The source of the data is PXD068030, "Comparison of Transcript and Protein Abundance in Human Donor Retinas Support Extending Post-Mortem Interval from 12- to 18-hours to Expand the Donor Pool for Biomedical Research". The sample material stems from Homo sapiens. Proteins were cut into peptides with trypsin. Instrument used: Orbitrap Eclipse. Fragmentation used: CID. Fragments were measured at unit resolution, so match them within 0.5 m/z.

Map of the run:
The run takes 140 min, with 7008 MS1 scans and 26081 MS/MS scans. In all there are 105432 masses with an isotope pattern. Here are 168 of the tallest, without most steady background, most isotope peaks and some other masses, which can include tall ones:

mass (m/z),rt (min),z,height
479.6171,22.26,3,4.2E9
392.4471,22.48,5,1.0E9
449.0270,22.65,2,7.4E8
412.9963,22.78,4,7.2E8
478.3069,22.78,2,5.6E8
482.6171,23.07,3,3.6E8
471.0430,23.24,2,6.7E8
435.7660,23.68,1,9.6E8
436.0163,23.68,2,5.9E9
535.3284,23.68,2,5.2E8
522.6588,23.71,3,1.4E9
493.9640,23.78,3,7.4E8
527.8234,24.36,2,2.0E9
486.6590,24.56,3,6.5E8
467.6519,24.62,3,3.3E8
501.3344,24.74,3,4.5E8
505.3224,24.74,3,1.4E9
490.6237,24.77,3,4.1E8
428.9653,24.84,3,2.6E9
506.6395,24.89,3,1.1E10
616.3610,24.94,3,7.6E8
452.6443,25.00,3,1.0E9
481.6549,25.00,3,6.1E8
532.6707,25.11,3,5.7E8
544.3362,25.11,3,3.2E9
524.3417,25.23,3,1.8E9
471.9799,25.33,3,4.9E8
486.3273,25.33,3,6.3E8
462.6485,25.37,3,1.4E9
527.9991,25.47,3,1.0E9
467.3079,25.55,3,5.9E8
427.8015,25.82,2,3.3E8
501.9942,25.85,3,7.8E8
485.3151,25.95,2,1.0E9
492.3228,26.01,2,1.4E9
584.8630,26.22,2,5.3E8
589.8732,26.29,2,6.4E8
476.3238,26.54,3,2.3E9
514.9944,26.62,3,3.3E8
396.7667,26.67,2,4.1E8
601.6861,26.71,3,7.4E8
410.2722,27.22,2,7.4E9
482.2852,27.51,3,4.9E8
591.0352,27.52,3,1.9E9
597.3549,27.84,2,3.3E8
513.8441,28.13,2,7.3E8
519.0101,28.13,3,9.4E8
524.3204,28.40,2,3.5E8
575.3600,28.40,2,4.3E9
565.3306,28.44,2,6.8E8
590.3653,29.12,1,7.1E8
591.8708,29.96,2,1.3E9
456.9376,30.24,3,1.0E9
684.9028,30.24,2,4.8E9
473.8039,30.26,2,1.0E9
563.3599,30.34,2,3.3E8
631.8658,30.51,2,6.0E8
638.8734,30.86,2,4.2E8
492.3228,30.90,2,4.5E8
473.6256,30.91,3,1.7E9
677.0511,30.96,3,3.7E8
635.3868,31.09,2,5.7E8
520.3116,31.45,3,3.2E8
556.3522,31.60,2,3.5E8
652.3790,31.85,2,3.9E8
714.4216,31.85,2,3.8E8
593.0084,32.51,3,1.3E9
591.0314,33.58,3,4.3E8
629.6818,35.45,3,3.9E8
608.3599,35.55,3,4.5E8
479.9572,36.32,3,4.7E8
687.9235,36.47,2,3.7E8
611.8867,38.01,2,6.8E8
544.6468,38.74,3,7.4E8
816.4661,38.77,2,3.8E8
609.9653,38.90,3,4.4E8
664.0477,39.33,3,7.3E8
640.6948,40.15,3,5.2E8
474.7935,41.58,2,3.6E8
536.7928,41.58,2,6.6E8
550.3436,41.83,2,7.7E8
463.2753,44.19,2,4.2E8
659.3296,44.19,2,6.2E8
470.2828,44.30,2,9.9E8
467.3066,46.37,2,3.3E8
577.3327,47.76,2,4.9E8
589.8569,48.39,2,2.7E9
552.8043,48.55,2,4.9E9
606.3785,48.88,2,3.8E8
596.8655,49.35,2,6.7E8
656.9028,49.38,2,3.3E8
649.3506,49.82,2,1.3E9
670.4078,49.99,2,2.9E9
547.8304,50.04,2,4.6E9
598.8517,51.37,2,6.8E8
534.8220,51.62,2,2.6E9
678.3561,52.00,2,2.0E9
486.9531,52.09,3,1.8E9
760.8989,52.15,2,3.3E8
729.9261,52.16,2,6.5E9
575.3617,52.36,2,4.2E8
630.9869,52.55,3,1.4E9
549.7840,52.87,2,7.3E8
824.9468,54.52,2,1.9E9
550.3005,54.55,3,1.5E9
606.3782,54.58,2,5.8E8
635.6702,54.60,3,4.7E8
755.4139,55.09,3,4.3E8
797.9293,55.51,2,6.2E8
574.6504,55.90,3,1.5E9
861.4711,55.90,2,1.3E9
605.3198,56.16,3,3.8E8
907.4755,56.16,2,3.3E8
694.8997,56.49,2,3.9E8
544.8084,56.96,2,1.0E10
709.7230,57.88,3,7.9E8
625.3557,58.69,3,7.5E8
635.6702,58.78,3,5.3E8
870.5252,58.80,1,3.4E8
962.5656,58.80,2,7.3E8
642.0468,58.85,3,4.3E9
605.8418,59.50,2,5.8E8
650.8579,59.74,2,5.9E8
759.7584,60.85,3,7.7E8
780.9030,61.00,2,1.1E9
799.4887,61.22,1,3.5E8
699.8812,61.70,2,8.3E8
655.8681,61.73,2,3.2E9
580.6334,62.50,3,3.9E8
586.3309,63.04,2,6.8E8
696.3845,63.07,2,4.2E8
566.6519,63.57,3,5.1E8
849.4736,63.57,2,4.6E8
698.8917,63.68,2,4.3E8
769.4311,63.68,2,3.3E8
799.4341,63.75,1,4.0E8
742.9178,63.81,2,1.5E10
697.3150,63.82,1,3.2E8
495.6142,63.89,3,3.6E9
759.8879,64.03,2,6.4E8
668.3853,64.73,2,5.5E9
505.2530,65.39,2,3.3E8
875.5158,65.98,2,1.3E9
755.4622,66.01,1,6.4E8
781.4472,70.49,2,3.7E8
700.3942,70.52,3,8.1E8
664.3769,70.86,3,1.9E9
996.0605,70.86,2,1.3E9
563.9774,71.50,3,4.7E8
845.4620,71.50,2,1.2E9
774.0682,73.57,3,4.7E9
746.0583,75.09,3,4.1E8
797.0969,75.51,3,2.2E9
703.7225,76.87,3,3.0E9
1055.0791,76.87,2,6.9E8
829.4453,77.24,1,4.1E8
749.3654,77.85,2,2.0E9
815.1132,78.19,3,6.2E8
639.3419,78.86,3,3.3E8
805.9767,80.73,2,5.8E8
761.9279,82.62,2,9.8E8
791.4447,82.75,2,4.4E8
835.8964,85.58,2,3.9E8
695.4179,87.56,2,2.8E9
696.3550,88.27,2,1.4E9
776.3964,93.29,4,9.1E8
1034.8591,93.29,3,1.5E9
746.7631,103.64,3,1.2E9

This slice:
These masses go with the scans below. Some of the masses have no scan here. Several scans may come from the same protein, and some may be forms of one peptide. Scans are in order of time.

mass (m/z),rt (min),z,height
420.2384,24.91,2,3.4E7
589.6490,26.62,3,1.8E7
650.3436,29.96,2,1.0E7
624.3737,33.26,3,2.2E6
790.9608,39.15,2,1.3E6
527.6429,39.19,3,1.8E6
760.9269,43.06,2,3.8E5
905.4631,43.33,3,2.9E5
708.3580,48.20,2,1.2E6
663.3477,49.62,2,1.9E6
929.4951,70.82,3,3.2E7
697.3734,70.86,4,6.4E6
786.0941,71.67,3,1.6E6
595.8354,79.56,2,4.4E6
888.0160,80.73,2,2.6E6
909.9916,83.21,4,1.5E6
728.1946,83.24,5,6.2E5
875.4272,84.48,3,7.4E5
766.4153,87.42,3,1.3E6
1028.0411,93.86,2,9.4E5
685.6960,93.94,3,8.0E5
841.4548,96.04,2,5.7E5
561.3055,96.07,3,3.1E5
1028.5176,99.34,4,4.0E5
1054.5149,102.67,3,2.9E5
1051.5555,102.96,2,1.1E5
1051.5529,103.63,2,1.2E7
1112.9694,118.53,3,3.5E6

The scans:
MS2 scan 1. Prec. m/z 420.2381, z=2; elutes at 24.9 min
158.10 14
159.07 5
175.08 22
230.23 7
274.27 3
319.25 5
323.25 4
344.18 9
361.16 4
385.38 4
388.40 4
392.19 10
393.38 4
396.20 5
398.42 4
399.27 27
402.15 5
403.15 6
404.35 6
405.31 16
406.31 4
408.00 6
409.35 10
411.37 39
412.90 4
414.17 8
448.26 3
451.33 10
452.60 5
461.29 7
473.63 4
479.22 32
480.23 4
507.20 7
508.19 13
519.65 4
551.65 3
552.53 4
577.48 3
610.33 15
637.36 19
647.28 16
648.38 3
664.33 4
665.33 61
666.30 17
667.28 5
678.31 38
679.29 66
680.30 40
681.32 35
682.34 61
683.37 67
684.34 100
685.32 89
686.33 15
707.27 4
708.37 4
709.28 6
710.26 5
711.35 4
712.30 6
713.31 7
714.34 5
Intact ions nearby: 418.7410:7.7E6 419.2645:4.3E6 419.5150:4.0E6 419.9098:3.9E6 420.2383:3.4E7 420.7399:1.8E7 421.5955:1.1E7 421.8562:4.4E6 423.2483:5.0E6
Assignment: no reliable match

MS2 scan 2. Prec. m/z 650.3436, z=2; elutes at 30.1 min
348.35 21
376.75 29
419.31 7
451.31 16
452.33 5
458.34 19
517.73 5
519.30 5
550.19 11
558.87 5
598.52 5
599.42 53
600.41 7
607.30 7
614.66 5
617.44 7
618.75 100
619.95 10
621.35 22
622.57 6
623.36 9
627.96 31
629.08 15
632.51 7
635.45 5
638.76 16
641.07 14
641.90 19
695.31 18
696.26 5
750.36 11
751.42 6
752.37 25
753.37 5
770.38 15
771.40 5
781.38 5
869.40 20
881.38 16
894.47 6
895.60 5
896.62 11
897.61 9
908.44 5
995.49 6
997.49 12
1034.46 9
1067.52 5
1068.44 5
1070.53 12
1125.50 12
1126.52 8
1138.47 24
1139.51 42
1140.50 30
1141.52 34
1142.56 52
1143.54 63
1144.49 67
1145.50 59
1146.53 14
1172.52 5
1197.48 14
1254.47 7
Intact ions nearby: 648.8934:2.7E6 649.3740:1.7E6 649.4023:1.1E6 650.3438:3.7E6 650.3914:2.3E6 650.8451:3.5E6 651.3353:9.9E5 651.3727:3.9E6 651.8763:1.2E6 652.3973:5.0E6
Assignment: [TMTpro]-NMGYVQQR - 90%
Explained peaks:
348.35 21 ?
376.75 29 ?
419.31 7 b1+
451.31 16 ?
452.33 5 ?
458.34 19 ?
517.73 5 ?
519.30 5 ?
550.19 11 b2+
558.87 5 ?
598.52 5 ?
599.42 53 ?
600.41 7 ?
607.30 7 b3+
614.66 5 ?
617.44 7 ?
618.75 100 ?
619.95 10 ?
621.35 22 ?
622.57 6 ?
623.36 9 ?
627.96 31 ?
629.08 15 ?
632.51 7 ?
635.45 5 ?
638.76 16 ?
641.07 14 ?
641.90 19 ?
695.31 18 ?
696.26 5 ?
750.36 11 y6+
751.42 6 y6+ M+1
752.37 25 b4-H2O+
753.37 5 ?
770.38 15 b4+
771.40 5 b4+ M+1
781.38 5 ?
869.40 20 b5+
881.38 16 y7+
894.47 6 ?
895.60 5 ?
896.62 11 ?
897.61 9 ?
908.44 5 ?
995.49 6 ?
997.49 12 b6+
1034.46 9 ?
1067.52 5 ?
1068.44 5 ?
1070.53 12 ?
1125.50 12 b7+
1126.52 8 b7+ M+1
1138.47 24 ?
1139.51 42 ?
1140.50 30 ?
1141.52 34 ?
1142.56 52 ?
1143.54 63 ?
1144.49 67 ?
1145.50 59 ?
1146.53 14 ?
1172.52 5 ?
1197.48 14 ?
1254.47 7 ?

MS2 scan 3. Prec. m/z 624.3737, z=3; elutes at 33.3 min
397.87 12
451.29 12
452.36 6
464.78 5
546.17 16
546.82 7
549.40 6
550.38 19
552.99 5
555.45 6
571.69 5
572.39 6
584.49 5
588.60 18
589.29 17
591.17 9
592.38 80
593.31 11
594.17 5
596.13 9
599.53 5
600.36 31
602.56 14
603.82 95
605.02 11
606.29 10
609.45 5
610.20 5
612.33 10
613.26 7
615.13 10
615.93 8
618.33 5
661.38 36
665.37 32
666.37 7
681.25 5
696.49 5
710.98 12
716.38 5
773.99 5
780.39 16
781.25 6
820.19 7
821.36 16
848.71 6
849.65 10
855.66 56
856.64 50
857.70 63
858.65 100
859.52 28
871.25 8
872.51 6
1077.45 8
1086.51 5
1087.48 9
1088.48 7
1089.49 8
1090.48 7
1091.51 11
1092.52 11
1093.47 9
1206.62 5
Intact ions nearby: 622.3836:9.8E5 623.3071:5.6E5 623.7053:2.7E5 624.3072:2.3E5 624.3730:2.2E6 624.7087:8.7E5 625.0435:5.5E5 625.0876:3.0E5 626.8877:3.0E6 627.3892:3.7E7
Assignment: [TMTpro]-GK[TMTpro]PAEN[Deamidated]DVK[TMTpro] - 98%
Explained peaks:
397.87 12 b2++
451.29 12 y1+
452.36 6 ?
464.78 5 ?
546.17 16 b5++
546.82 7 ?
549.40 6 ?
550.38 19 y2+
552.99 5 ?
555.45 6 ?
571.69 5 ?
572.39 6 ?
584.49 5 ?
588.60 18 ?
589.29 17 ?
591.17 9 ?
592.38 80 ?
593.31 11 ?
594.17 5 ?
596.13 9 ?
599.53 5 ?
600.36 31 ?
602.56 14 ?
603.82 95 b6++
605.02 11 ?
606.29 10 ?
609.45 5 ?
610.20 5 ?
612.33 10 ?
613.26 7 ?
615.13 10 ?
615.93 8 ?
618.33 5 ?
661.38 36 b7++
665.37 32 y3+
666.37 7 y3+ M+1
681.25 5 ?
696.49 5 ?
710.98 12 b8++
716.38 5 ?
773.99 5 ?
780.39 16 y4+
781.25 6 y4+ M+1
820.19 7 ?
821.36 16 ?
848.71 6 ?
849.65 10 ?
855.66 56 ?
856.64 50 ?
857.70 63 ?
858.65 100 ?
859.52 28 ?
871.25 8 ?
872.51 6 ?
1077.45 8 y7+
1086.51 5 ?
1087.48 9 ?
1088.48 7 ?
1089.49 8 ?
1090.48 7 ?
1091.51 11 b5+
1092.52 11 ?
1093.47 9 ?
1206.62 5 b6+

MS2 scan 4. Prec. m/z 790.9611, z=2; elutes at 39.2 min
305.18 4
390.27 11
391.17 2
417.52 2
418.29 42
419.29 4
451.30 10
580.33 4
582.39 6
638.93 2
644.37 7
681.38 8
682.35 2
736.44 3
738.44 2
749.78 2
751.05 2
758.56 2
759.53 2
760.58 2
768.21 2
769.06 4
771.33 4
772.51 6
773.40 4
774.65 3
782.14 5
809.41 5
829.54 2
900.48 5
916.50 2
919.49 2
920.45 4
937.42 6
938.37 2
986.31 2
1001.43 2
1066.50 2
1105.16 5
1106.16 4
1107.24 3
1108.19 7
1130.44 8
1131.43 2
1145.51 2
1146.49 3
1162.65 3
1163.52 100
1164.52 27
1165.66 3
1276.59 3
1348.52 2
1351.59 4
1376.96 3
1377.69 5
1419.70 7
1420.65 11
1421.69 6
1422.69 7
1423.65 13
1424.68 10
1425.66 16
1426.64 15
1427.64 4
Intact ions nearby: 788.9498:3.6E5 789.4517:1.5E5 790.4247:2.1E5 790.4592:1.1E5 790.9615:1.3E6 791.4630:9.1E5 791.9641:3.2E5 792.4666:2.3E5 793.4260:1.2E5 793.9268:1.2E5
Assignment: [TMTpro]-LPEQQTEK[TMTpro] - 99%
Explained peaks:
305.18 4 ?
390.27 11 a1+
391.17 2 ?
417.52 2 ?
418.29 42 b1+
419.29 4 b1+ M+1
451.30 10 y1+
580.33 4 y2+
582.39 6 y7++
638.93 2 ?
644.37 7 b3+
681.38 8 y3+
682.35 2 y3+ M+1
736.44 3 ?
738.44 2 ?
749.78 2 ?
751.05 2 ?
758.56 2 ?
759.53 2 ?
760.58 2 ?
768.21 2 ?
769.06 4 ?
771.33 4 ?
772.51 6 b4+
773.40 4 ?
774.65 3 ?
782.14 5 ?
809.41 5 y4+
829.54 2 ?
900.48 5 b5+
916.50 2 ?
919.49 2 y5-H2O+
920.45 4 y5-NH3+
937.42 6 y5+
938.37 2 y5+ M+1
986.31 2 ?
1001.43 2 b6+
1066.50 2 ?
1105.16 5 ?
1106.16 4 ?
1107.24 3 ?
1108.19 7 ?
1130.44 8 b7+
1131.43 2 b7+ M+1
1145.51 2 y7-H2O+
1146.49 3 y7-NH3+
1162.65 3 ?
1163.52 100 y7+
1164.52 27 y7+ M+1
1165.66 3 ?
1276.59 3 ?
1348.52 2 ?
1351.59 4 ?
1376.96 3 ?
1377.69 5 ?
1419.70 7 ?
1420.65 11 ?
1421.69 6 ?
1422.69 7 ?
1423.65 13 ?
1424.68 10 ?
1425.66 16 ?
1426.64 15 ?
1427.64 4 ?

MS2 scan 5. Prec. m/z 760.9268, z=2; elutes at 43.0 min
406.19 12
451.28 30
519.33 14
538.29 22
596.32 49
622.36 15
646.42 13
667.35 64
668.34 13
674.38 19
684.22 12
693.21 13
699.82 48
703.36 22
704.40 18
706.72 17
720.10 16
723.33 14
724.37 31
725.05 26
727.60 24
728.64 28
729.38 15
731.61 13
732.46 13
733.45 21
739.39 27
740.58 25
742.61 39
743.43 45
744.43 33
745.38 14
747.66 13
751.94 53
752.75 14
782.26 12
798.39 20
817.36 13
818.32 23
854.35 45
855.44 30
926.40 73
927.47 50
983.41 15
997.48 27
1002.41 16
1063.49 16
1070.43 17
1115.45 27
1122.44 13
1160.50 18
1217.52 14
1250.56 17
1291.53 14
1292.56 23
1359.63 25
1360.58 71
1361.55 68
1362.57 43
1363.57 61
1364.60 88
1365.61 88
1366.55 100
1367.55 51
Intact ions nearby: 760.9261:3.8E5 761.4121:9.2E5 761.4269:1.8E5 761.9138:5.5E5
Assignment: [TMTpro]-TLGYDESK[TMTpro] - 99%
Explained peaks:
406.19 12 b1+
451.28 30 y1+
519.33 14 b2+
538.29 22 y2+
596.32 49 ?
622.36 15 ?
646.42 13 ?
667.35 64 y3+
668.34 13 y3+ M+1
674.38 19 ?
684.22 12 ?
693.21 13 ?
699.82 48 ?
703.36 22 ?
704.40 18 ?
706.72 17 ?
720.10 16 ?
723.33 14 ?
724.37 31 ?
725.05 26 ?
727.60 24 ?
728.64 28 ?
729.38 15 ?
731.61 13 ?
732.46 13 ?
733.45 21 ?
739.39 27 b4+
740.58 25 ?
742.61 39 ?
743.43 45 ?
744.43 33 ?
745.38 14 ?
747.66 13 ?
751.94 53 parent-H2O++
752.75 14 ?
782.26 12 y4+
798.39 20 ?
817.36 13 ?
818.32 23 ?
854.35 45 b5+
855.44 30 b5+ M+1
926.40 73 ?
927.47 50 ?
983.41 15 b6+
997.48 27 ?
1002.41 16 y6+
1063.49 16 ?
1070.43 17 b7+
1115.45 27 y7+
1122.44 13 ?
1160.50 18 ?
1217.52 14 ?
1250.56 17 ?
1291.53 14 ?
1292.56 23 ?
1359.63 25 ?
1360.58 71 ?
1361.55 68 ?
1362.57 43 ?
1363.57 61 ?
1364.60 88 ?
1365.61 88 ?
1366.55 100 ?
1367.55 51 ?

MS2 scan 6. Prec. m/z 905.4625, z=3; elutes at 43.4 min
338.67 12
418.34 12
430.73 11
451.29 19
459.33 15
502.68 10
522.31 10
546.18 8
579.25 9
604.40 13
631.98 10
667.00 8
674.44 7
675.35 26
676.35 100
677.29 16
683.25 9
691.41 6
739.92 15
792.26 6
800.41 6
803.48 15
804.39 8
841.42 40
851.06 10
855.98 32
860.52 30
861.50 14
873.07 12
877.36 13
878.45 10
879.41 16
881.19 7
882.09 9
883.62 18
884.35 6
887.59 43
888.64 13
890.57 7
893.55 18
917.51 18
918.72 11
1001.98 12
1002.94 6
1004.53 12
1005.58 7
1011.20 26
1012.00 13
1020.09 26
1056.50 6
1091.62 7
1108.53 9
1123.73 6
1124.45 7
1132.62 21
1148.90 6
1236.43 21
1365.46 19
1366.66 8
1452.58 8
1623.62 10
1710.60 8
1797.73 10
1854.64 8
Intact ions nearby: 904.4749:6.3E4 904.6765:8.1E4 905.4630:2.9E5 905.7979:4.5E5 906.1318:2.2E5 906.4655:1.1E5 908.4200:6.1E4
Assignment: [TMTpro]-LSVSSNDTQESGNSSGPSPGAK[TMTpro] - 99%
Explained peaks:
338.67 12 y4++
418.34 12 b1+
430.73 11 y6++
451.29 19 y1+
459.33 15 y7++
502.68 10 y8++
522.31 10 y2+
546.18 8 y9++
579.25 9 y3+
604.40 13 b3+
631.98 10 y11++
667.00 8 ?
674.44 7 ?
675.35 26 y12++
676.35 100 y4+
677.29 16 y4+ M+1
683.25 9 ?
691.41 6 b4+
739.92 15 y13++
792.26 6 ?
800.41 6 ?
803.48 15 b13-H2O++
804.39 8 ?
841.42 40 ?
851.06 10 ?
855.98 32 b14++
860.52 30 y6+
861.50 14 y6+ M+1
873.07 12 ?
877.36 13 ?
878.45 10 ?
879.41 16 ?
881.19 7 ?
882.09 9 ?
883.62 18 ?
884.35 6 ?
887.59 43 ?
888.64 13 ?
890.57 7 b15-H2O++
893.55 18 ?
917.51 18 y7+
918.72 11 ?
1001.98 12 ?
1002.94 6 ?
1004.53 12 y8+
1005.58 7 y8+ M+1
1011.20 26 b18-H2O++
1012.00 13 ?
1020.09 26 b18++
1056.50 6 ?
1091.62 7 y9+
1108.53 9 b8+
1123.73 6 b21-H2O++
1124.45 7 ?
1132.62 21 b21++
1148.90 6 y21++
1236.43 21 ?
1365.46 19 ?
1366.66 8 ?
1452.58 8 b11+
1623.62 10 b13+
1710.60 8 ?
1797.73 10 b15+
1854.64 8 ?

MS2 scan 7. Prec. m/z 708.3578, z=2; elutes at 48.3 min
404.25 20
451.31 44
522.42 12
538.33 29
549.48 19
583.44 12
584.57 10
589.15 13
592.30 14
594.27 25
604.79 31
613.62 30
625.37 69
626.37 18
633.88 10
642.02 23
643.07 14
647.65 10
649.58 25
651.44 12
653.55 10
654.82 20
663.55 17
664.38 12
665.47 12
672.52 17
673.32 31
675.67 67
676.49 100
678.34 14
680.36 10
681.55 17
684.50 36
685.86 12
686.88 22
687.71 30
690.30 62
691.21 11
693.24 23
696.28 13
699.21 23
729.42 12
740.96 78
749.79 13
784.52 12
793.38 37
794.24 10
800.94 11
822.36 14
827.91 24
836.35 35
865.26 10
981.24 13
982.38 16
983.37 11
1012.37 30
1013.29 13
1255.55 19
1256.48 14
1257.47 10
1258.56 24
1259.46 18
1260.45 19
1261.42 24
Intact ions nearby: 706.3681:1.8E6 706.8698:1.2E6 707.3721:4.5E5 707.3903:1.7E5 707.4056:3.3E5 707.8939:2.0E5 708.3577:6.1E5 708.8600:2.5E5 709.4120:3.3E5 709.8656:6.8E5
Assignment: [TMTpro]-VFAAEC[Carbamidomethyl]VC[Carbamidomethyl]R - 90%
Explained peaks:
404.25 20 b1+
451.31 44 ?
522.42 12 ?
538.33 29 ?
549.48 19 ?
583.44 12 ?
584.57 10 ?
589.15 13 ?
592.30 14 ?
594.27 25 y4+ or a3+
604.79 31 ?
613.62 30 ?
625.37 69 ?
626.37 18 ?
633.88 10 ?
642.02 23 ?
643.07 14 ?
647.65 10 ?
649.58 25 ?
651.44 12 ?
653.55 10 ?
654.82 20 ?
663.55 17 ?
664.38 12 ?
665.47 12 ?
672.52 17 ?
673.32 31 ?
675.67 67 ?
676.49 100 ?
678.34 14 ?
680.36 10 ?
681.55 17 ?
684.50 36 ?
685.86 12 ?
686.88 22 ?
687.71 30 ?
690.30 62 ?
691.21 11 ?
693.24 23 b4+
696.28 13 ?
699.21 23 parent-H2O++
729.42 12 ?
740.96 78 ?
749.79 13 ?
784.52 12 ?
793.38 37 ?
794.24 10 ?
800.94 11 ?
822.36 14 b5+
827.91 24 ?
836.35 35 ?
865.26 10 y7+
981.24 13 ?
982.38 16 b6+
983.37 11 b6+ M+1
1012.37 30 y8+
1013.29 13 y8+ M+1
1255.55 19 ?
1256.48 14 ?
1257.47 10 ?
1258.56 24 ?
1259.46 18 ?
1260.45 19 ?
1261.42 24 ?

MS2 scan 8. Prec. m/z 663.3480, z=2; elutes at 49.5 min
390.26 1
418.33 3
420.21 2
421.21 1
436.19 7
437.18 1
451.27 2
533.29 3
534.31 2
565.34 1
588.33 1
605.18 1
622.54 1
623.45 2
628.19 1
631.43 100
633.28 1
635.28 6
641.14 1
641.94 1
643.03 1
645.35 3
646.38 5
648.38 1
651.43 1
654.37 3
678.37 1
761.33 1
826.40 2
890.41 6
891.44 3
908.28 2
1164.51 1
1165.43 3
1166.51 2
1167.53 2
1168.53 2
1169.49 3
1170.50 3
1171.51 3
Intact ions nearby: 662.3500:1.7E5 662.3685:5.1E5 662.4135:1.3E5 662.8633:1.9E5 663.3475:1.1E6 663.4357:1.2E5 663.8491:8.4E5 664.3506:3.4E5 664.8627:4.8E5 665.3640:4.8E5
Assignment: [TMTpro]-LM[Oxidation]LPDTC[Carbamidomethyl]R - 95%
Explained peaks:
390.26 1 ?
418.33 3 b1+
420.21 2 ?
421.21 1 ?
436.19 7 y3+
437.18 1 y3+ M+1
451.27 2 ?
533.29 3 y4-H2O+
534.31 2 ?
565.34 1 ?
588.33 1 ?
605.18 1 ?
622.54 1 ?
623.45 2 ?
628.19 1 ?
631.43 100 ?
633.28 1 ?
635.28 6 ?
641.14 1 ?
641.94 1 ?
643.03 1 ?
645.35 3 ?
646.38 5 ?
648.38 1 ?
651.43 1 ?
654.37 3 parent-H2O++
678.37 1 ?
761.33 1 ?
826.40 2 ?
890.41 6 ?
891.44 3 ?
908.28 2 ?
1164.51 1 ?
1165.43 3 ?
1166.51 2 ?
1167.53 2 ?
1168.53 2 ?
1169.49 3 ?
1170.50 3 ?
1171.51 3 ?

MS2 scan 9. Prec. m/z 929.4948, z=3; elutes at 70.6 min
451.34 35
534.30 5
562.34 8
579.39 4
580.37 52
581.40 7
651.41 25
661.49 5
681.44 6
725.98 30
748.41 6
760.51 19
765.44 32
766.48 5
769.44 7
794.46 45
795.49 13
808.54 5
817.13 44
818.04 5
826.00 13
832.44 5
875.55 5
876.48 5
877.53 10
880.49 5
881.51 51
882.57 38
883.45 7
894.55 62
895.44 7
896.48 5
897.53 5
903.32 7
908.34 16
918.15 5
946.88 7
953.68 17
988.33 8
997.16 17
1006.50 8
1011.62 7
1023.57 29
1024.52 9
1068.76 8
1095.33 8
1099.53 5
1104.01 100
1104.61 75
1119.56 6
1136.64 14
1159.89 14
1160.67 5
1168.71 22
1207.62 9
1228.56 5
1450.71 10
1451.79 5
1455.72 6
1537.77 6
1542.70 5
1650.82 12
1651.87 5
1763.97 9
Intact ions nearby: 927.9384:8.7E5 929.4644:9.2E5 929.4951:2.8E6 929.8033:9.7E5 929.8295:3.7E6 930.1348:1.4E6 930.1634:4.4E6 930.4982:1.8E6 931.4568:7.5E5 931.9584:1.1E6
Assignment: [TMTpro]-TQFLSPTQNESLLEENAEK[TMTpro] - 99%
Explained peaks:
451.34 35 y1+
534.30 5 b2+
562.34 8 y2-H2O+
579.39 4 ?
580.37 52 y2+
581.40 7 y2+ M+1
651.41 25 y3+
661.49 5 b9++
681.44 6 b3+
725.98 30 b10++
748.41 6 y4-NH3+
760.51 19 b11-H2O++
765.44 32 y4+
766.48 5 ?
769.44 7 b11++
794.46 45 b4+
795.49 13 b4+ M+1
808.54 5 ?
817.13 44 b12-H2O++
818.04 5 ?
826.00 13 b12++
832.44 5 ?
875.55 5 ?
876.48 5 y5-H2O+
877.53 10 y5-NH3+
880.49 5 ?
881.51 51 b5+
882.57 38 ?
883.45 7 ?
894.55 62 y5+
895.44 7 y5+ M+1
896.48 5 ?
897.53 5 ?
903.32 7 ?
908.34 16 ?
918.15 5 ?
946.88 7 ?
953.68 17 y14++
988.33 8 y15-H2O++ or y15-NH3++
997.16 17 y15++
1006.50 8 y6-NH3+
1011.62 7 b15++
1023.57 29 y6+
1024.52 9 y6+ M+1
1068.76 8 b16++
1095.33 8 ?
1099.53 5 ?
1104.01 100 b17++
1104.61 75 ?
1119.56 6 y7-NH3+
1136.64 14 y7+
1159.89 14 ?
1160.67 5 ?
1168.71 22 b18++
1207.62 9 b8+
1228.56 5 ?
1450.71 10 b10+
1451.79 5 b10+ M+1
1455.72 6 ?
1537.77 6 b11+
1542.70 5 ?
1650.82 12 b12+
1651.87 5 b12+ M+1
1763.97 9 b13+

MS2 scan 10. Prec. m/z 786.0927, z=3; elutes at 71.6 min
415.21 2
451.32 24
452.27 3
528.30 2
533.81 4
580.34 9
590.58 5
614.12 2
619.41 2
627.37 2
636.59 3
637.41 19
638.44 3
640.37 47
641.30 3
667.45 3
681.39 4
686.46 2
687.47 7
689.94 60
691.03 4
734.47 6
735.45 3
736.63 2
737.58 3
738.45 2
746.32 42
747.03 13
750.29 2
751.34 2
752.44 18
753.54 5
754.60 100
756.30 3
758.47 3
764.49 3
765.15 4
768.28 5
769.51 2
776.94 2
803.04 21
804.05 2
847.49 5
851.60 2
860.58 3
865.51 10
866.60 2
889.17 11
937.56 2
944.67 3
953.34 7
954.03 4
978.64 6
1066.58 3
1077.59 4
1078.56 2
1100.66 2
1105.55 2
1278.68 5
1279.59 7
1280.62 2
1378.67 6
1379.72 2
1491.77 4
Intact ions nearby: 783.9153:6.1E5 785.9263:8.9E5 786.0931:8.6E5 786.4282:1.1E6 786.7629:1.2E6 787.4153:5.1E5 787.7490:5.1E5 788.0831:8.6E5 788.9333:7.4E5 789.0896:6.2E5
Assignment: [TMTpro]-SGTNC[Carbamidomethyl]LENVVILN[Deamidated]GEK[TMTpro] - 99%
Explained peaks:
415.21 2 ?
451.32 24 y1+
452.27 3 y1+ M+1
528.30 2 ?
533.81 4 ?
580.34 9 y2+
590.58 5 ?
614.12 2 ?
619.41 2 y3-H2O+
627.37 2 ?
636.59 3 ?
637.41 19 y3+
638.44 3 y3+ M+1
640.37 47 b9++
641.30 3 ?
667.45 3 ?
681.39 4 ?
686.46 2 ?
687.47 7 ?
689.94 60 b10++
691.03 4 ?
734.47 6 y4-H2O+
735.45 3 ?
736.63 2 ?
737.58 3 ?
738.45 2 ?
746.32 42 b11++
747.03 13 ?
750.29 2 ?
751.34 2 ?
752.44 18 y4+
753.54 5 y4+ M+1
754.60 100 ?
756.30 3 ?
758.47 3 ?
764.49 3 ?
765.15 4 ?
768.28 5 ?
769.51 2 ?
776.94 2 ?
803.04 21 b12++
804.05 2 ?
847.49 5 ?
851.60 2 ?
860.58 3 b13++
865.51 10 y5+
866.60 2 y5+ M+1
889.17 11 b14++
937.56 2 b6+
944.67 3 ?
953.34 7 ?
954.03 4 ?
978.64 6 y6+
1066.58 3 b7+
1077.59 4 y7+
1078.56 2 y7+ M+1
1100.66 2 ?
1105.55 2 ?
1278.68 5 ?
1279.59 7 b9+
1280.62 2 b9+ M+1
1378.67 6 b10+
1379.72 2 b10+ M+1
1491.77 4 b11+

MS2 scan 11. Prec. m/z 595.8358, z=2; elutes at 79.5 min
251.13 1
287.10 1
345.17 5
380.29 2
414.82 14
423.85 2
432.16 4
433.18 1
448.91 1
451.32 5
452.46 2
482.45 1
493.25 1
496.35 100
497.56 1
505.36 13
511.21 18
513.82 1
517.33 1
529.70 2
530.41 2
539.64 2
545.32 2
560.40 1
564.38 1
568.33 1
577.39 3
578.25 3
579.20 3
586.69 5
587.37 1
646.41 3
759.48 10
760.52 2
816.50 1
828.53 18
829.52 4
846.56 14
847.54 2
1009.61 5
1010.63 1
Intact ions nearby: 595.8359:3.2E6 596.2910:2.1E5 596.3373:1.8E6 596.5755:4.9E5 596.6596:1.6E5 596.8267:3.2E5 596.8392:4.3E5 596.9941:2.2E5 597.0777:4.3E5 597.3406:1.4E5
Assignment: [TMTpro]-IVEISYY - 99%
Explained peaks:
251.13 1 ?
287.10 1 ?
345.17 5 y2+
380.29 2 ?
414.82 14 ?
423.85 2 ?
432.16 4 y3+
433.18 1 y3+ M+1
448.91 1 ?
451.32 5 ?
452.46 2 ?
482.45 1 ?
493.25 1 ?
496.35 100 ?
497.56 1 ?
505.36 13 ?
511.21 18 ?
513.82 1 ?
517.33 1 ?
529.70 2 ?
530.41 2 ?
539.64 2 ?
545.32 2 y4+
560.40 1 ?
564.38 1 ?
568.33 1 ?
577.39 3 ?
578.25 3 ?
579.20 3 ?
586.69 5 ?
587.37 1 ?
646.41 3 b3+
759.48 10 b4+
760.52 2 b4+ M+1
816.50 1 ?
828.53 18 b5-H2O+
829.52 4 ?
846.56 14 b5+
847.54 2 b5+ M+1
1009.61 5 b6+
1010.63 1 b6+ M+1

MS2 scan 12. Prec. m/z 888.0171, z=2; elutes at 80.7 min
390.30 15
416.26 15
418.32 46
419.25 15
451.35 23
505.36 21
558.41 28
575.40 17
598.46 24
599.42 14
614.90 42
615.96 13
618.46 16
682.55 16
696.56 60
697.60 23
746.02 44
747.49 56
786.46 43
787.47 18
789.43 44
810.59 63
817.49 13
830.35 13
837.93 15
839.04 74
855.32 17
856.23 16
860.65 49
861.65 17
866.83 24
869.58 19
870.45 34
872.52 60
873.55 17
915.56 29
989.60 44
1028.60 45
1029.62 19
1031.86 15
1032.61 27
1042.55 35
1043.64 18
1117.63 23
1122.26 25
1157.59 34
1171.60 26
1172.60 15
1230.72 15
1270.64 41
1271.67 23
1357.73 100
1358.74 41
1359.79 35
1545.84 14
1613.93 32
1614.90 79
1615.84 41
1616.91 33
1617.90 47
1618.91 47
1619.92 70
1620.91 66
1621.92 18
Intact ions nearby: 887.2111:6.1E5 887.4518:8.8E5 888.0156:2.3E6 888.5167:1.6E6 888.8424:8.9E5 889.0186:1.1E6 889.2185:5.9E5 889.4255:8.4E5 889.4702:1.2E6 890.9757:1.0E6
Assignment: [TMTpro]-LSLEIEQLELQR - 99%
Explained peaks:
390.30 15 a1+
416.26 15 y3+
418.32 46 b1+
419.25 15 b1+ M+1
451.35 23 ?
505.36 21 b2+
558.41 28 ?
575.40 17 ?
598.46 24 ?
599.42 14 ?
614.90 42 ?
615.96 13 ?
618.46 16 b3+
682.55 16 ?
696.56 60 ?
697.60 23 ?
746.02 44 ?
747.49 56 b4+
786.46 43 y6+
787.47 18 y6+ M+1
789.43 44 ?
810.59 63 ?
817.49 13 ?
830.35 13 ?
837.93 15 ?
839.04 74 ?
855.32 17 ?
856.23 16 ?
860.65 49 b5+
861.65 17 b5+ M+1
866.83 24 ?
869.58 19 ?
870.45 34 ?
872.52 60 ?
873.55 17 ?
915.56 29 y7+
989.60 44 b6+
1028.60 45 y8+
1029.62 19 y8+ M+1
1031.86 15 ?
1032.61 27 ?
1042.55 35 ?
1043.64 18 ?
1117.63 23 b7+
1122.26 25 ?
1157.59 34 y9+
1171.60 26 ?
1172.60 15 ?
1230.72 15 b8+
1270.64 41 y10+
1271.67 23 y10+ M+1
1357.73 100 y11+
1358.74 41 y11+ M+1
1359.79 35 ?
1545.84 14 ?
1613.93 32 ?
1614.90 79 ?
1615.84 41 ?
1616.91 33 ?
1617.90 47 ?
1618.91 47 ?
1619.92 70 ?
1620.91 66 ?
1621.92 18 ?

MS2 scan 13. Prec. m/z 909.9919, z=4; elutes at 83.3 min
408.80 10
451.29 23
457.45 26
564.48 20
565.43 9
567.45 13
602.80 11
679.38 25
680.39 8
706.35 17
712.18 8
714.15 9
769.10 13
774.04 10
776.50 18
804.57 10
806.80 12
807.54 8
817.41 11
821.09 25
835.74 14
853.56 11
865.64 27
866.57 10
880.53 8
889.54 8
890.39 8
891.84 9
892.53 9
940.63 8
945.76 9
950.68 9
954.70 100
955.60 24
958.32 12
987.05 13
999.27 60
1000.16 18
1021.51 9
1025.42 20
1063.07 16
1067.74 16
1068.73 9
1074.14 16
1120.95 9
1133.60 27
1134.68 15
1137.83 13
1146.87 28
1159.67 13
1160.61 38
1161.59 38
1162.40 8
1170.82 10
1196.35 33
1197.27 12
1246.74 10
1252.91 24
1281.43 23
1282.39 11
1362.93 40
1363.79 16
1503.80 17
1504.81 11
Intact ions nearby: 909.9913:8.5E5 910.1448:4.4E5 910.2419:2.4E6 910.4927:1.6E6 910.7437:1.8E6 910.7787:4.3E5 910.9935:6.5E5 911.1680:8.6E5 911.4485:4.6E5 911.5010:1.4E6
Assignment: [TMTpro]-LGTAEIEDAIADHPAVPESAVIGYPHDIK[TMTpro] - 99%
Explained peaks:
408.80 10 y4++
451.29 23 y1+
457.45 26 y5++
564.48 20 y2+
565.43 9 y2+ M+1
567.45 13 y7++ or b8++
602.80 11 ?
679.38 25 y3+
680.39 8 y3+ M+1
706.35 17 ?
712.18 8 ?
714.15 9 ?
769.10 13 ?
774.04 10 ?
776.50 18 b5+
804.57 10 ?
806.80 12 ?
807.54 8 ?
817.41 11 ?
821.09 25 b13++
835.74 14 ?
853.56 11 ?
865.64 27 y13++
866.57 10 ?
880.53 8 ?
889.54 8 b6+
890.39 8 ?
891.84 9 ?
892.53 9 ?
940.63 8 ?
945.76 9 ?
950.68 9 y15++
954.70 100 b16++ or y24+++
955.60 24 ?
958.32 12 ?
987.05 13 ?
999.27 60 y16++
1000.16 18 ?
1021.51 9 y26+++
1025.42 20 ?
1063.07 16 ?
1067.74 16 y17++ or b18++
1068.73 9 ?
1074.14 16 y28+++
1120.95 9 ?
1133.60 27 y7+ or b8+
1134.68 15 ?
1137.83 13 ?
1146.87 28 b20++
1159.67 13 ?
1160.61 38 y19++
1161.59 38 ?
1162.40 8 ?
1170.82 10 ?
1196.35 33 b21++
1197.27 12 ?
1246.74 10 y8+
1252.91 24 y21++ or b22++
1281.43 23 b23++
1282.39 11 ?
1362.93 40 b24++
1363.79 16 ?
1503.80 17 y11+ or b12+
1504.81 11 ?

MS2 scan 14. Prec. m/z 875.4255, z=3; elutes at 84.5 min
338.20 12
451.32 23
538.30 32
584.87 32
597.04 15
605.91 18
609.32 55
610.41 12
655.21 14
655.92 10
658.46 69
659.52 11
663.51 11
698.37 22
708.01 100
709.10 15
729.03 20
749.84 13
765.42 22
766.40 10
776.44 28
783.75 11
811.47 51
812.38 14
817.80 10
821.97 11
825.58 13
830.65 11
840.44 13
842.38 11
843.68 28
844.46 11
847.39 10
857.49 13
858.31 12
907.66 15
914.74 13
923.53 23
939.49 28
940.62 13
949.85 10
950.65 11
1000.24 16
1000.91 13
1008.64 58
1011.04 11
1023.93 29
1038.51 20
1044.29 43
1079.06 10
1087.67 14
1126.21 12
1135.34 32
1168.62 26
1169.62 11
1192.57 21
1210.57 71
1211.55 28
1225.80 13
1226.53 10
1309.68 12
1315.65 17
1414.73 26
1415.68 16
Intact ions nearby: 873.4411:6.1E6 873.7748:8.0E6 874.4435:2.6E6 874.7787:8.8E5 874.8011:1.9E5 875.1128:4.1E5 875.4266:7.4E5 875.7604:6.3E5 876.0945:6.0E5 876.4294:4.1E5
Assignment: [TMTpro]-DFMIQGGDFVN[Deamidated]GDGTGVASIYR - 95%
Explained peaks:
338.20 12 y2+
451.32 23 y3+
538.30 32 y4+
584.87 32 b8++
597.04 15 ?
605.91 18 y12++
609.32 55 y5+
610.41 12 y5+ M+1
655.21 14 y13++
655.92 10 ?
658.46 69 b9++
659.52 11 ?
663.51 11 ?
698.37 22 b3+
708.01 100 b10++
709.10 15 ?
729.03 20 y14++
749.84 13 ?
765.42 22 y7+
766.40 10 y7+ M+1
776.44 28 ?
783.75 11 ?
811.47 51 b4+
812.38 14 b4+ M+1
817.80 10 ?
821.97 11 ?
825.58 13 ?
830.65 11 ?
840.44 13 ?
842.38 11 b13-H2O++
843.68 28 y17++
844.46 11 ?
847.39 10 ?
857.49 13 ?
858.31 12 ?
907.66 15 y18++
914.74 13 ?
923.53 23 y9+
939.49 28 b5+
940.62 13 b5+ M+1
949.85 10 ?
950.65 11 ?
1000.24 16 ?
1000.91 13 ?
1008.64 58 b17++
1011.04 11 ?
1023.93 29 ?
1038.51 20 y10+
1044.29 43 b18++
1079.06 10 ?
1087.67 14 b19++
1126.21 12 ?
1135.34 32 b20-H2O++
1168.62 26 b8+
1169.62 11 b8+ M+1
1192.57 21 y12-H2O+
1210.57 71 y12+
1211.55 28 y12+ M+1
1225.80 13 b21++
1226.53 10 ?
1309.68 12 y13+
1315.65 17 b9+
1414.73 26 b10+
1415.68 16 b10+ M+1

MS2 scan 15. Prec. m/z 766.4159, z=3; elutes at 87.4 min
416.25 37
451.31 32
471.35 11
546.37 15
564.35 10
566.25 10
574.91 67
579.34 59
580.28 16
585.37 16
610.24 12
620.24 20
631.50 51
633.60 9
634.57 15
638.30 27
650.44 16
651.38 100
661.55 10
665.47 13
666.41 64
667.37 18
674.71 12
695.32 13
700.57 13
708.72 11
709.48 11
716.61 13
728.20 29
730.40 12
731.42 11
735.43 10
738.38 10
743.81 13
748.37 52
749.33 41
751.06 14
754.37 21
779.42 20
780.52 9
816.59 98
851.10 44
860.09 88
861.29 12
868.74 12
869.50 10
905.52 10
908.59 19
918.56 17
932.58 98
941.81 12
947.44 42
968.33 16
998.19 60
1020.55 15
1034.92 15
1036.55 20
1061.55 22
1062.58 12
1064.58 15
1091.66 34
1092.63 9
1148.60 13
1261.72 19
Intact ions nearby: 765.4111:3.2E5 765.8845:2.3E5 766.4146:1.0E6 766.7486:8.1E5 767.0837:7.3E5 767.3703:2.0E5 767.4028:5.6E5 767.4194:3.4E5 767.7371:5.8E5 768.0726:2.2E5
Assignment: [TMTpro]-VTETGLDAGLQELSYLQR - 99%
Explained peaks:
416.25 37 y3+
451.31 32 ?
471.35 11 ?
546.37 15 ?
564.35 10 ?
566.25 10 ?
574.91 67 b9++
579.34 59 y4+
580.28 16 y4+ M+1
585.37 16 ?
610.24 12 ?
620.24 20 ?
631.50 51 b10++
633.60 9 ?
634.57 15 ?
638.30 27 ?
650.44 16 ?
651.38 100 ?
661.55 10 ?
665.47 13 ?
666.41 64 y5+
667.37 18 y5+ M+1
674.71 12 ?
695.32 13 b11++
700.57 13 ?
708.72 11 ?
709.48 11 ?
716.61 13 ?
728.20 29 ?
730.40 12 ?
731.42 11 ?
735.43 10 b4+
738.38 10 ?
743.81 13 ?
748.37 52 ?
749.33 41 ?
751.06 14 b12-H2O++
754.37 21 ?
779.42 20 y6+
780.52 9 y6+ M+1
816.59 98 b13++
851.10 44 b14-H2O++
860.09 88 b14++
861.29 12 ?
868.74 12 ?
869.50 10 ?
905.52 10 b6+
908.59 19 y7+
918.56 17 ?
932.58 98 b15-H2O++
941.81 12 b15++
947.44 42 y17++
968.33 16 ?
998.19 60 b16++
1020.55 15 b7+
1034.92 15 ?
1036.55 20 y8+
1061.55 22 ?
1062.58 12 ?
1064.58 15 ?
1091.66 34 b8+
1092.63 9 b8+ M+1
1148.60 13 b9+
1261.72 19 b10+

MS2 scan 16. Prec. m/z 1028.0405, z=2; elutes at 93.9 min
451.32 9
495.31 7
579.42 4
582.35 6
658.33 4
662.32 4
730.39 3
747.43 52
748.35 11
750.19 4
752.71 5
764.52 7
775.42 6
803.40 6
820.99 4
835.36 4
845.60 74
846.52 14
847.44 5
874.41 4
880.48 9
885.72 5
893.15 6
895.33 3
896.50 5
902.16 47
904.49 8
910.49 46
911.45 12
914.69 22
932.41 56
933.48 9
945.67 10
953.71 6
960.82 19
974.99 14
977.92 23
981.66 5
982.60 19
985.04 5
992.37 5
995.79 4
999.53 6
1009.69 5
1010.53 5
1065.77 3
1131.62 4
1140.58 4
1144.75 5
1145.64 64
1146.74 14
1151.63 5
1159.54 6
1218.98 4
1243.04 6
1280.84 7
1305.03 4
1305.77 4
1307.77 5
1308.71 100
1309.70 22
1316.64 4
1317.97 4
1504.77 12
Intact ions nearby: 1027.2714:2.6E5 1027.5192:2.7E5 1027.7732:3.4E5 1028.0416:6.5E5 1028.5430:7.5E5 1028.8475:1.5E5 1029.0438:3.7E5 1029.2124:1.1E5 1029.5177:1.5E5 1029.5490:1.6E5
Assignment: [TMTpro]-ENNIEQIYPVNAISF - 90%
Explained peaks:
451.32 9 ?
495.31 7 ?
579.42 4 ?
582.35 6 ?
658.33 4 ?
662.32 4 b3+
730.39 3 y7-NH3+
747.43 52 y7+
748.35 11 y7+ M+1
750.19 4 ?
752.71 5 ?
764.52 7 ?
775.42 6 b4+
803.40 6 ?
820.99 4 ?
835.36 4 ?
845.60 74 ?
846.52 14 ?
847.44 5 ?
874.41 4 ?
880.48 9 ?
885.72 5 ?
893.15 6 ?
895.33 3 ?
896.50 5 ?
902.16 47 ?
904.49 8 b5+
910.49 46 y8+
911.45 12 y8+ M+1
914.69 22 ?
932.41 56 ?
933.48 9 ?
945.67 10 ?
953.71 6 ?
960.82 19 ?
974.99 14 ?
977.92 23 ?
981.66 5 ?
982.60 19 ?
985.04 5 ?
992.37 5 ?
995.79 4 ?
999.53 6 ?
1009.69 5 ?
1010.53 5 ?
1065.77 3 ?
1131.62 4 ?
1140.58 4 ?
1144.75 5 ?
1145.64 64 b7+
1146.74 14 b7+ M+1
1151.63 5 y10+
1159.54 6 ?
1218.98 4 ?
1243.04 6 ?
1280.84 7 ?
1305.03 4 ?
1305.77 4 ?
1307.77 5 ?
1308.71 100 b8+
1309.70 22 b8+ M+1
1316.64 4 ?
1317.97 4 ?
1504.77 12 b10+

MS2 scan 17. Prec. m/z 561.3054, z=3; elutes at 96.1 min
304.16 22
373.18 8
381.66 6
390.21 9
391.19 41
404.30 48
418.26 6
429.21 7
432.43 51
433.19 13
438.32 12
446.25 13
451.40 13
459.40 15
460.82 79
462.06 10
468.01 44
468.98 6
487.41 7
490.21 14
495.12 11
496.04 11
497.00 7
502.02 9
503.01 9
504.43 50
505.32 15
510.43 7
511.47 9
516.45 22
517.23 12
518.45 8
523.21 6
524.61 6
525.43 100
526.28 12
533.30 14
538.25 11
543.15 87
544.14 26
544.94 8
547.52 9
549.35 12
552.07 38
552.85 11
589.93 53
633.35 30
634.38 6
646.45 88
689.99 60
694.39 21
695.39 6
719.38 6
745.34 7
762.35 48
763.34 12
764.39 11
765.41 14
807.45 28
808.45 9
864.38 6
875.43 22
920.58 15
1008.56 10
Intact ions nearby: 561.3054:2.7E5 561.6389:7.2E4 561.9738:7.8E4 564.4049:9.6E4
Assignment: [TMTpro]-LM[Oxidation]ELLEEISER - 99%
Explained peaks:
304.16 22 y2+
373.18 8 ?
381.66 6 y6++
390.21 9 a1+
391.19 41 y3+
404.30 48 ?
418.26 6 b1+
429.21 7 y7-H2O++
432.43 51 ?
433.19 13 ?
438.32 12 y7++
446.25 13 ?
451.40 13 ?
459.40 15 ?
460.82 79 b5++
462.06 10 ?
468.01 44 ?
468.98 6 ?
487.41 7 ?
490.21 14 ?
495.12 11 y8++
496.04 11 ?
497.00 7 ?
502.02 9 ?
503.01 9 ?
504.43 50 y4+
505.32 15 y4+ M+1
510.43 7 ?
511.47 9 ?
516.45 22 b6-H2O++
517.23 12 ?
518.45 8 ?
523.21 6 ?
524.61 6 ?
525.43 100 b6++
526.28 12 ?
533.30 14 ?
538.25 11 ?
543.15 87 ?
544.14 26 ?
544.94 8 ?
547.52 9 ?
549.35 12 ?
552.07 38 ?
552.85 11 ?
589.93 53 b7++
633.35 30 y5+
634.38 6 y5+ M+1
646.45 88 b8++
689.99 60 b9++
694.39 21 b3+
695.39 6 b3+ M+1
719.38 6 ?
745.34 7 ?
762.35 48 y6+
763.34 12 y6+ M+1
764.39 11 ?
765.41 14 ?
807.45 28 b4+
808.45 9 b4+ M+1
864.38 6 ?
875.43 22 y7+
920.58 15 b5+
1008.56 10 ?

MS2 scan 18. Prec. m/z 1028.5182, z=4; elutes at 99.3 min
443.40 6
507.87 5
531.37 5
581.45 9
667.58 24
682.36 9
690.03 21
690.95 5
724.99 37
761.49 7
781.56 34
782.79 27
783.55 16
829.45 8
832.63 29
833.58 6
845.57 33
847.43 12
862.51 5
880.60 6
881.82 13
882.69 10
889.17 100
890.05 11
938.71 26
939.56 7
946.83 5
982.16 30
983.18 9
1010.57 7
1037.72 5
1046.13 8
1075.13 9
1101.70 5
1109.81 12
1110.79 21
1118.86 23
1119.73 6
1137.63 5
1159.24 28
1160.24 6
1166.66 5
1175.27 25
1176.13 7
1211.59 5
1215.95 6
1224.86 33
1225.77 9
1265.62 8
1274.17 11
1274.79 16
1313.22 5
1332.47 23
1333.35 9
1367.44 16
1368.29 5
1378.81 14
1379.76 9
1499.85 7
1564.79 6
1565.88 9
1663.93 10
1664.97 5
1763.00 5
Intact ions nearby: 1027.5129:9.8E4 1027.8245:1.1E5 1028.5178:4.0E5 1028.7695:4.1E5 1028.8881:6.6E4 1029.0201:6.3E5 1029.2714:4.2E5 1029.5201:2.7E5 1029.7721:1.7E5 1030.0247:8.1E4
Assignment: [TMTpro]-LITETN[Deamidated]C[Carbamidomethyl]QLWVVEEQSVSQIDGDFEDYK[TMTpro]R - 95%
Explained peaks:
443.40 6 y4++
507.87 5 y5++
531.37 5 b2+
581.45 9 y6++
667.58 24 y8++
682.36 9 ?
690.03 21 b9++
690.95 5 ?
724.99 37 y9++
761.49 7 b4+
781.56 34 y10++
782.79 27 ?
783.55 16 ?
829.45 8 ?
832.63 29 b11++
833.58 6 ?
845.57 33 y11++
847.43 12 ?
862.51 5 b5+
880.60 6 ?
881.82 13 ?
882.69 10 ?
889.17 100 y12++
890.05 11 ?
938.71 26 y13++
939.56 7 ?
946.83 5 ?
982.16 30 y14++
983.18 9 ?
1010.57 7 ?
1037.72 5 ?
1046.13 8 y15++
1075.13 9 b15++
1101.70 5 y16-H2O++
1109.81 12 ?
1110.79 21 y16++
1118.86 23 b16++
1119.73 6 ?
1137.63 5 b7+
1159.24 28 b17-H2O++
1160.24 6 ?
1166.66 5 ?
1175.27 25 y17++
1176.13 7 ?
1211.59 5 b18++
1215.95 6 ?
1224.86 33 y18++
1225.77 9 ?
1265.62 8 b8+
1274.17 11 y19++
1274.79 16 ?
1313.22 5 ?
1332.47 23 b20++
1333.35 9 ?
1367.44 16 y20++
1368.29 5 ?
1378.81 14 b9+
1379.76 9 b9+ M+1
1499.85 7 ?
1564.79 6 b10+
1565.88 9 ?
1663.93 10 b11+
1664.97 5 b11+ M+1
1763.00 5 b12+

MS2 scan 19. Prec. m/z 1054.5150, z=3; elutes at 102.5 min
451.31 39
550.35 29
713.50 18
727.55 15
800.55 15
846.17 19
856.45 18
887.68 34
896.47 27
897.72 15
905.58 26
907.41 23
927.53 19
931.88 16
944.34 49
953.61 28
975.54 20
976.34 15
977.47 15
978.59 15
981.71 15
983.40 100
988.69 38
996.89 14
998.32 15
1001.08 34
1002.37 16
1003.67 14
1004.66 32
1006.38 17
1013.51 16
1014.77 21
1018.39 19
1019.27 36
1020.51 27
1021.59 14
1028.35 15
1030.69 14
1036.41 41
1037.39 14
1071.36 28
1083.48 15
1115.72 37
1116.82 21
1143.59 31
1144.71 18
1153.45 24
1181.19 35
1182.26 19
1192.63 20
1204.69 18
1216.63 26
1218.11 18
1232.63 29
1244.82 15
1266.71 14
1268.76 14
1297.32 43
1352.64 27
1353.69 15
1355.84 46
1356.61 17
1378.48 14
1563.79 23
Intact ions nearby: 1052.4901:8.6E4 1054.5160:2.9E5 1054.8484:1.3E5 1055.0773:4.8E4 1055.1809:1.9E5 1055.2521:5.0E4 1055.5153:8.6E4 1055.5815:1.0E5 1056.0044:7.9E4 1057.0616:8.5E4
Assignment: [TMTpro]-NTGDADQWC[Carbamidomethyl]PLLETLTDAEM[Oxidation]EK[TMTpro] - 90%
Explained peaks:
451.31 39 y1+
550.35 29 ?
713.50 18 ?
727.55 15 y3+
800.55 15 y11++
846.17 19 ?
856.45 18 y4+
887.68 34 ?
896.47 27 ?
897.72 15 ?
905.58 26 y13++
907.41 23 ?
927.53 19 y5+
931.88 16 ?
944.34 49 b14-H2O++
953.61 28 b14++
975.54 20 ?
976.34 15 ?
977.47 15 ?
978.59 15 ?
981.71 15 ?
983.40 100 ?
988.69 38 ?
996.89 14 ?
998.32 15 ?
1001.08 34 b15-H2O++
1002.37 16 ?
1003.67 14 ?
1004.66 32 ?
1006.38 17 b7+
1013.51 16 ?
1014.77 21 ?
1018.39 19 ?
1019.27 36 ?
1020.51 27 ?
1021.59 14 ?
1028.35 15 ?
1030.69 14 ?
1036.41 41 ?
1037.39 14 ?
1071.36 28 ?
1083.48 15 ?
1115.72 37 ?
1116.82 21 ?
1143.59 31 y7+
1144.71 18 y7+ M+1
1153.45 24 b18++
1181.19 35 ?
1182.26 19 ?
1192.63 20 b8+
1204.69 18 ?
1216.63 26 ?
1218.11 18 b19++
1232.63 29 ?
1244.82 15 ?
1266.71 14 ?
1268.76 14 ?
1297.32 43 ?
1352.64 27 b9+
1353.69 15 b9+ M+1
1355.84 46 b21++
1356.61 17 ?
1378.48 14 ?
1563.79 23 ?

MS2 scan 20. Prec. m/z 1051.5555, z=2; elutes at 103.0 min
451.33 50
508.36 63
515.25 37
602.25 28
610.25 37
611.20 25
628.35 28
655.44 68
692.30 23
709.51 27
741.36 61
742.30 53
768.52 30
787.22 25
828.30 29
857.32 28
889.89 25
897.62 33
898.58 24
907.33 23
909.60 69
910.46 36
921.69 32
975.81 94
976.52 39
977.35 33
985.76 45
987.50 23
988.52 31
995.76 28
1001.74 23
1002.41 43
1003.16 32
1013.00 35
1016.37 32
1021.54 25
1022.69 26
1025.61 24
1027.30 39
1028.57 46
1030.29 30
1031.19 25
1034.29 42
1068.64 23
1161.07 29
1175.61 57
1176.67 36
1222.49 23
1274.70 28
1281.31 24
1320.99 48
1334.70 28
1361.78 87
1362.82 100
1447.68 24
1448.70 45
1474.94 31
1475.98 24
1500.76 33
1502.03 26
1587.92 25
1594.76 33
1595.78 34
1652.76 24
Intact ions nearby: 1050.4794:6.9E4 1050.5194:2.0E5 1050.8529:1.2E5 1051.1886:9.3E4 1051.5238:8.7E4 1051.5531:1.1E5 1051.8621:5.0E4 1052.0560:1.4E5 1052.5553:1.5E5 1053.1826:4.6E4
Assignment: [Acetyl]-AEGNTLISVDYEIFGK[TMTpro] - 99%
Explained peaks:
451.33 50 y1+
508.36 63 y2+
515.25 37 b5+
602.25 28 ?
610.25 37 b6-H2O+
611.20 25 ?
628.35 28 b6+
655.44 68 y3+
692.30 23 ?
709.51 27 ?
741.36 61 b7+
742.30 53 ?
768.52 30 y4+
787.22 25 ?
828.30 29 b8+
857.32 28 ?
889.89 25 ?
897.62 33 y5+
898.58 24 y5+ M+1
907.33 23 ?
909.60 69 ?
910.46 36 ?
921.69 32 ?
975.81 94 ?
976.52 39 ?
977.35 33 ?
985.76 45 ?
987.50 23 ?
988.52 31 ?
995.76 28 ?
1001.74 23 ?
1002.41 43 ?
1003.16 32 ?
1013.00 35 ?
1016.37 32 ?
1021.54 25 ?
1022.69 26 ?
1025.61 24 ?
1027.30 39 ?
1028.57 46 ?
1030.29 30 ?
1031.19 25 ?
1034.29 42 ?
1068.64 23 ?
1161.07 29 ?
1175.61 57 y7+
1176.67 36 y7+ M+1
1222.49 23 ?
1274.70 28 y8+
1281.31 24 ?
1320.99 48 ?
1334.70 28 b12+
1361.78 87 y9+
1362.82 100 ?
1447.68 24 b13+
1448.70 45 ?
1474.94 31 y10+
1475.98 24 y10+ M+1
1500.76 33 ?
1502.03 26 ?
1587.92 25 y11+
1594.76 33 b14+
1595.78 34 b14+ M+1
1652.76 24 ?

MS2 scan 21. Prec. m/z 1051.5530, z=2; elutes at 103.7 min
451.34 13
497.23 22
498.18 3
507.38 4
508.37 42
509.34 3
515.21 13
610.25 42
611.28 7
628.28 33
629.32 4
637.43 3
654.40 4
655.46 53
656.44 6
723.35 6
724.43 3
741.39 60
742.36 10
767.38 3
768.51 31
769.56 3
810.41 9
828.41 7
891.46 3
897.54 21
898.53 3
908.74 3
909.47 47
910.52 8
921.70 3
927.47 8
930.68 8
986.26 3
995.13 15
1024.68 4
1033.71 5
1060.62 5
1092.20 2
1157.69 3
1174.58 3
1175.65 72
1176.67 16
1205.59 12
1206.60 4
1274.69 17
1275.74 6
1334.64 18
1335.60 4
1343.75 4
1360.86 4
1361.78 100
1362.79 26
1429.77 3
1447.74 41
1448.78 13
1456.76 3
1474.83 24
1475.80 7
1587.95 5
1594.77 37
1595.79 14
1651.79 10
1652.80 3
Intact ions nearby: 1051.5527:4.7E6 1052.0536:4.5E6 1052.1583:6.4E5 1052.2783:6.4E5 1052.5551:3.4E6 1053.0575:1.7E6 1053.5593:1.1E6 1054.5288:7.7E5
Same precursor as scan 20. The peaks in common include that scan's y3+, y4+, y5+, y7+, y8+, y9+, y10+ and y11+.
Assignment: [Acetyl]-AEGNTLISVDYEIFGK[TMTpro] - 99%
Explained peaks:
451.34 13 y1+
497.23 22 b5-H2O+
498.18 3 ?
507.38 4 ?
508.37 42 y2+
509.34 3 y2+ M+1
515.21 13 b5+
610.25 42 b6-H2O+
611.28 7 ?
628.28 33 b6+
629.32 4 b6+ M+1
637.43 3 y3-H2O+
654.40 4 ?
655.46 53 y3+
656.44 6 y3+ M+1
723.35 6 b7-H2O+
724.43 3 ?
741.39 60 b7+
742.36 10 b7+ M+1
767.38 3 ?
768.51 31 y4+
769.56 3 y4+ M+1
810.41 9 b8-H2O+
828.41 7 b8+
891.46 3 ?
897.54 21 y5+
898.53 3 y5+ M+1
908.74 3 ?
909.47 47 b9-H2O+
910.52 8 ?
921.70 3 ?
927.47 8 b9+
930.68 8 y14++
986.26 3 ?
995.13 15 y15++
1024.68 4 ?
1033.71 5 ?
1060.62 5 y6+
1092.20 2 ?
1157.69 3 y7-H2O+
1174.58 3 ?
1175.65 72 y7+
1176.67 16 y7+ M+1
1205.59 12 b11+
1206.60 4 b11+ M+1
1274.69 17 y8+
1275.74 6 y8+ M+1
1334.64 18 b12+
1335.60 4 b12+ M+1
1343.75 4 y9-H2O+
1360.86 4 ?
1361.78 100 y9+
1362.79 26 y9+ M+1
1429.77 3 b13-H2O+
1447.74 41 b13+
1448.78 13 b13+ M+1
1456.76 3 y10-H2O+
1474.83 24 y10+
1475.80 7 y10+ M+1
1587.95 5 y11+
1594.77 37 b14+
1595.79 14 b14+ M+1
1651.79 10 b15+
1652.80 3 b15+ M+1

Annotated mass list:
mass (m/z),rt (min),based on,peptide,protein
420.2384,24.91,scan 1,unknown,-
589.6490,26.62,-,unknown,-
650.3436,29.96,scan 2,[TMTpro]-NMGYVQQR,BUB3
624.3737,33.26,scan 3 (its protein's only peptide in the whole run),[TMTpro]-GK[TMTpro]PAEN[Deamidated]DVK[TMTpro],UBLCP1 (rests on one peptide)
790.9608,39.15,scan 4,[TMTpro]-LPEQQTEK[TMTpro],ARFGEF1
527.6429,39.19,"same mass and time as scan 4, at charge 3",[TMTpro]-LPEQQTEK[TMTpro],ARFGEF1
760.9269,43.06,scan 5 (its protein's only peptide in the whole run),[TMTpro]-TLGYDESK[TMTpro],ESPN (rests on one peptide)
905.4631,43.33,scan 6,[TMTpro]-LSVSSNDTQESGNSSGPSPGAK[TMTpro],ARFGEF1
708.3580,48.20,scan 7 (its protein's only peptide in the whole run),[TMTpro]-VFAAEC[Carbamidomethyl]VC[Carbamidomethyl]R,HEATR5A (rests on one peptide)
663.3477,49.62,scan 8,[TMTpro]-LM[Oxidation]LPDTC[Carbamidomethyl]R,AP3B2
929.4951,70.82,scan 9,[TMTpro]-TQFLSPTQNESLLEENAEK[TMTpro],AP3B2
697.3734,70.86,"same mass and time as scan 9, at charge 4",[TMTpro]-TQFLSPTQNESLLEENAEK[TMTpro],AP3B2
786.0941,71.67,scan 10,[TMTpro]-SGTNC[Carbamidomethyl]LENVVILN[Deamidated]GEK[TMTpro],ARFGEF1
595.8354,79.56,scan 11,[TMTpro]-IVEISYY,ARFGEF1 (or a close relative)
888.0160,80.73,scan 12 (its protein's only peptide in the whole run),[TMTpro]-LSLEIEQLELQR,C4BPA (rests on one peptide)
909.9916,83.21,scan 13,[TMTpro]-LGTAEIEDAIADHPAVPESAVIGYPHDIK[TMTpro],ACSS1
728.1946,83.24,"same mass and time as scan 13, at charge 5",[TMTpro]-LGTAEIEDAIADHPAVPESAVIGYPHDIK[TMTpro],ACSS1
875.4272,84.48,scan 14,[TMTpro]-DFMIQGGDFVN[Deamidated]GDGTGVASIYR,PPIH
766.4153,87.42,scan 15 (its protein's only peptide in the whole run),[TMTpro]-VTETGLDAGLQELSYLQR,FBXL12 (rests on one peptide)
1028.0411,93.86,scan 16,[TMTpro]-ENNIEQIYPVNAISF,BUB3
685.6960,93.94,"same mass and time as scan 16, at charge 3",[TMTpro]-ENNIEQIYPVNAISF,BUB3
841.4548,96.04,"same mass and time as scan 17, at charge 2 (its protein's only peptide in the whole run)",[TMTpro]-LM[Oxidation]ELLEEISER,NAA20 (rests on one peptide)
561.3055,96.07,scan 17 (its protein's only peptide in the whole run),[TMTpro]-LM[Oxidation]ELLEEISER,NAA20 (rests on one peptide)
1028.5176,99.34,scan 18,[TMTpro]-LITETN[Deamidated]C[Carbamidomethyl]QLWVVEEQSVSQIDGDFEDYK[TMTpro]R,ABCF1
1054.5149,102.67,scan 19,[TMTpro]-NTGDADQWC[Carbamidomethyl]PLLETLTDAEM[Oxidation]EK[TMTpro],SMARCB1
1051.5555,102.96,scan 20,[Acetyl]-AEGNTLISVDYEIFGK[TMTpro],ACYP1
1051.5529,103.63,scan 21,[Acetyl]-AEGNTLISVDYEIFGK[TMTpro],ACYP1
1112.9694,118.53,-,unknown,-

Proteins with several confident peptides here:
- Scans 2 and 16: 2 peptides of Mitotic checkpoint protein BUB3 (BUB3, O43684). These scans cover residues 166-173 and 228-242 of its 328 residues.
- Scans 4, 6, 10 and 11: 4 peptides of Brefeldin A-inhibited guanine nucleotide-exchange protein 1 (ARFGEF1, Q9Y6D6). These scans cover residues 393-414, 1169-1175, 1440-1447 and 1499-1514 of its 1849 residues. 1 of the peptides could also come from a close relative.
- Scans 8 and 9: 2 peptides of AP-3 complex subunit beta-2 (AP3B2, Q13367). These scans cover residues 249-267 and 999-1006 of its 1082 residues.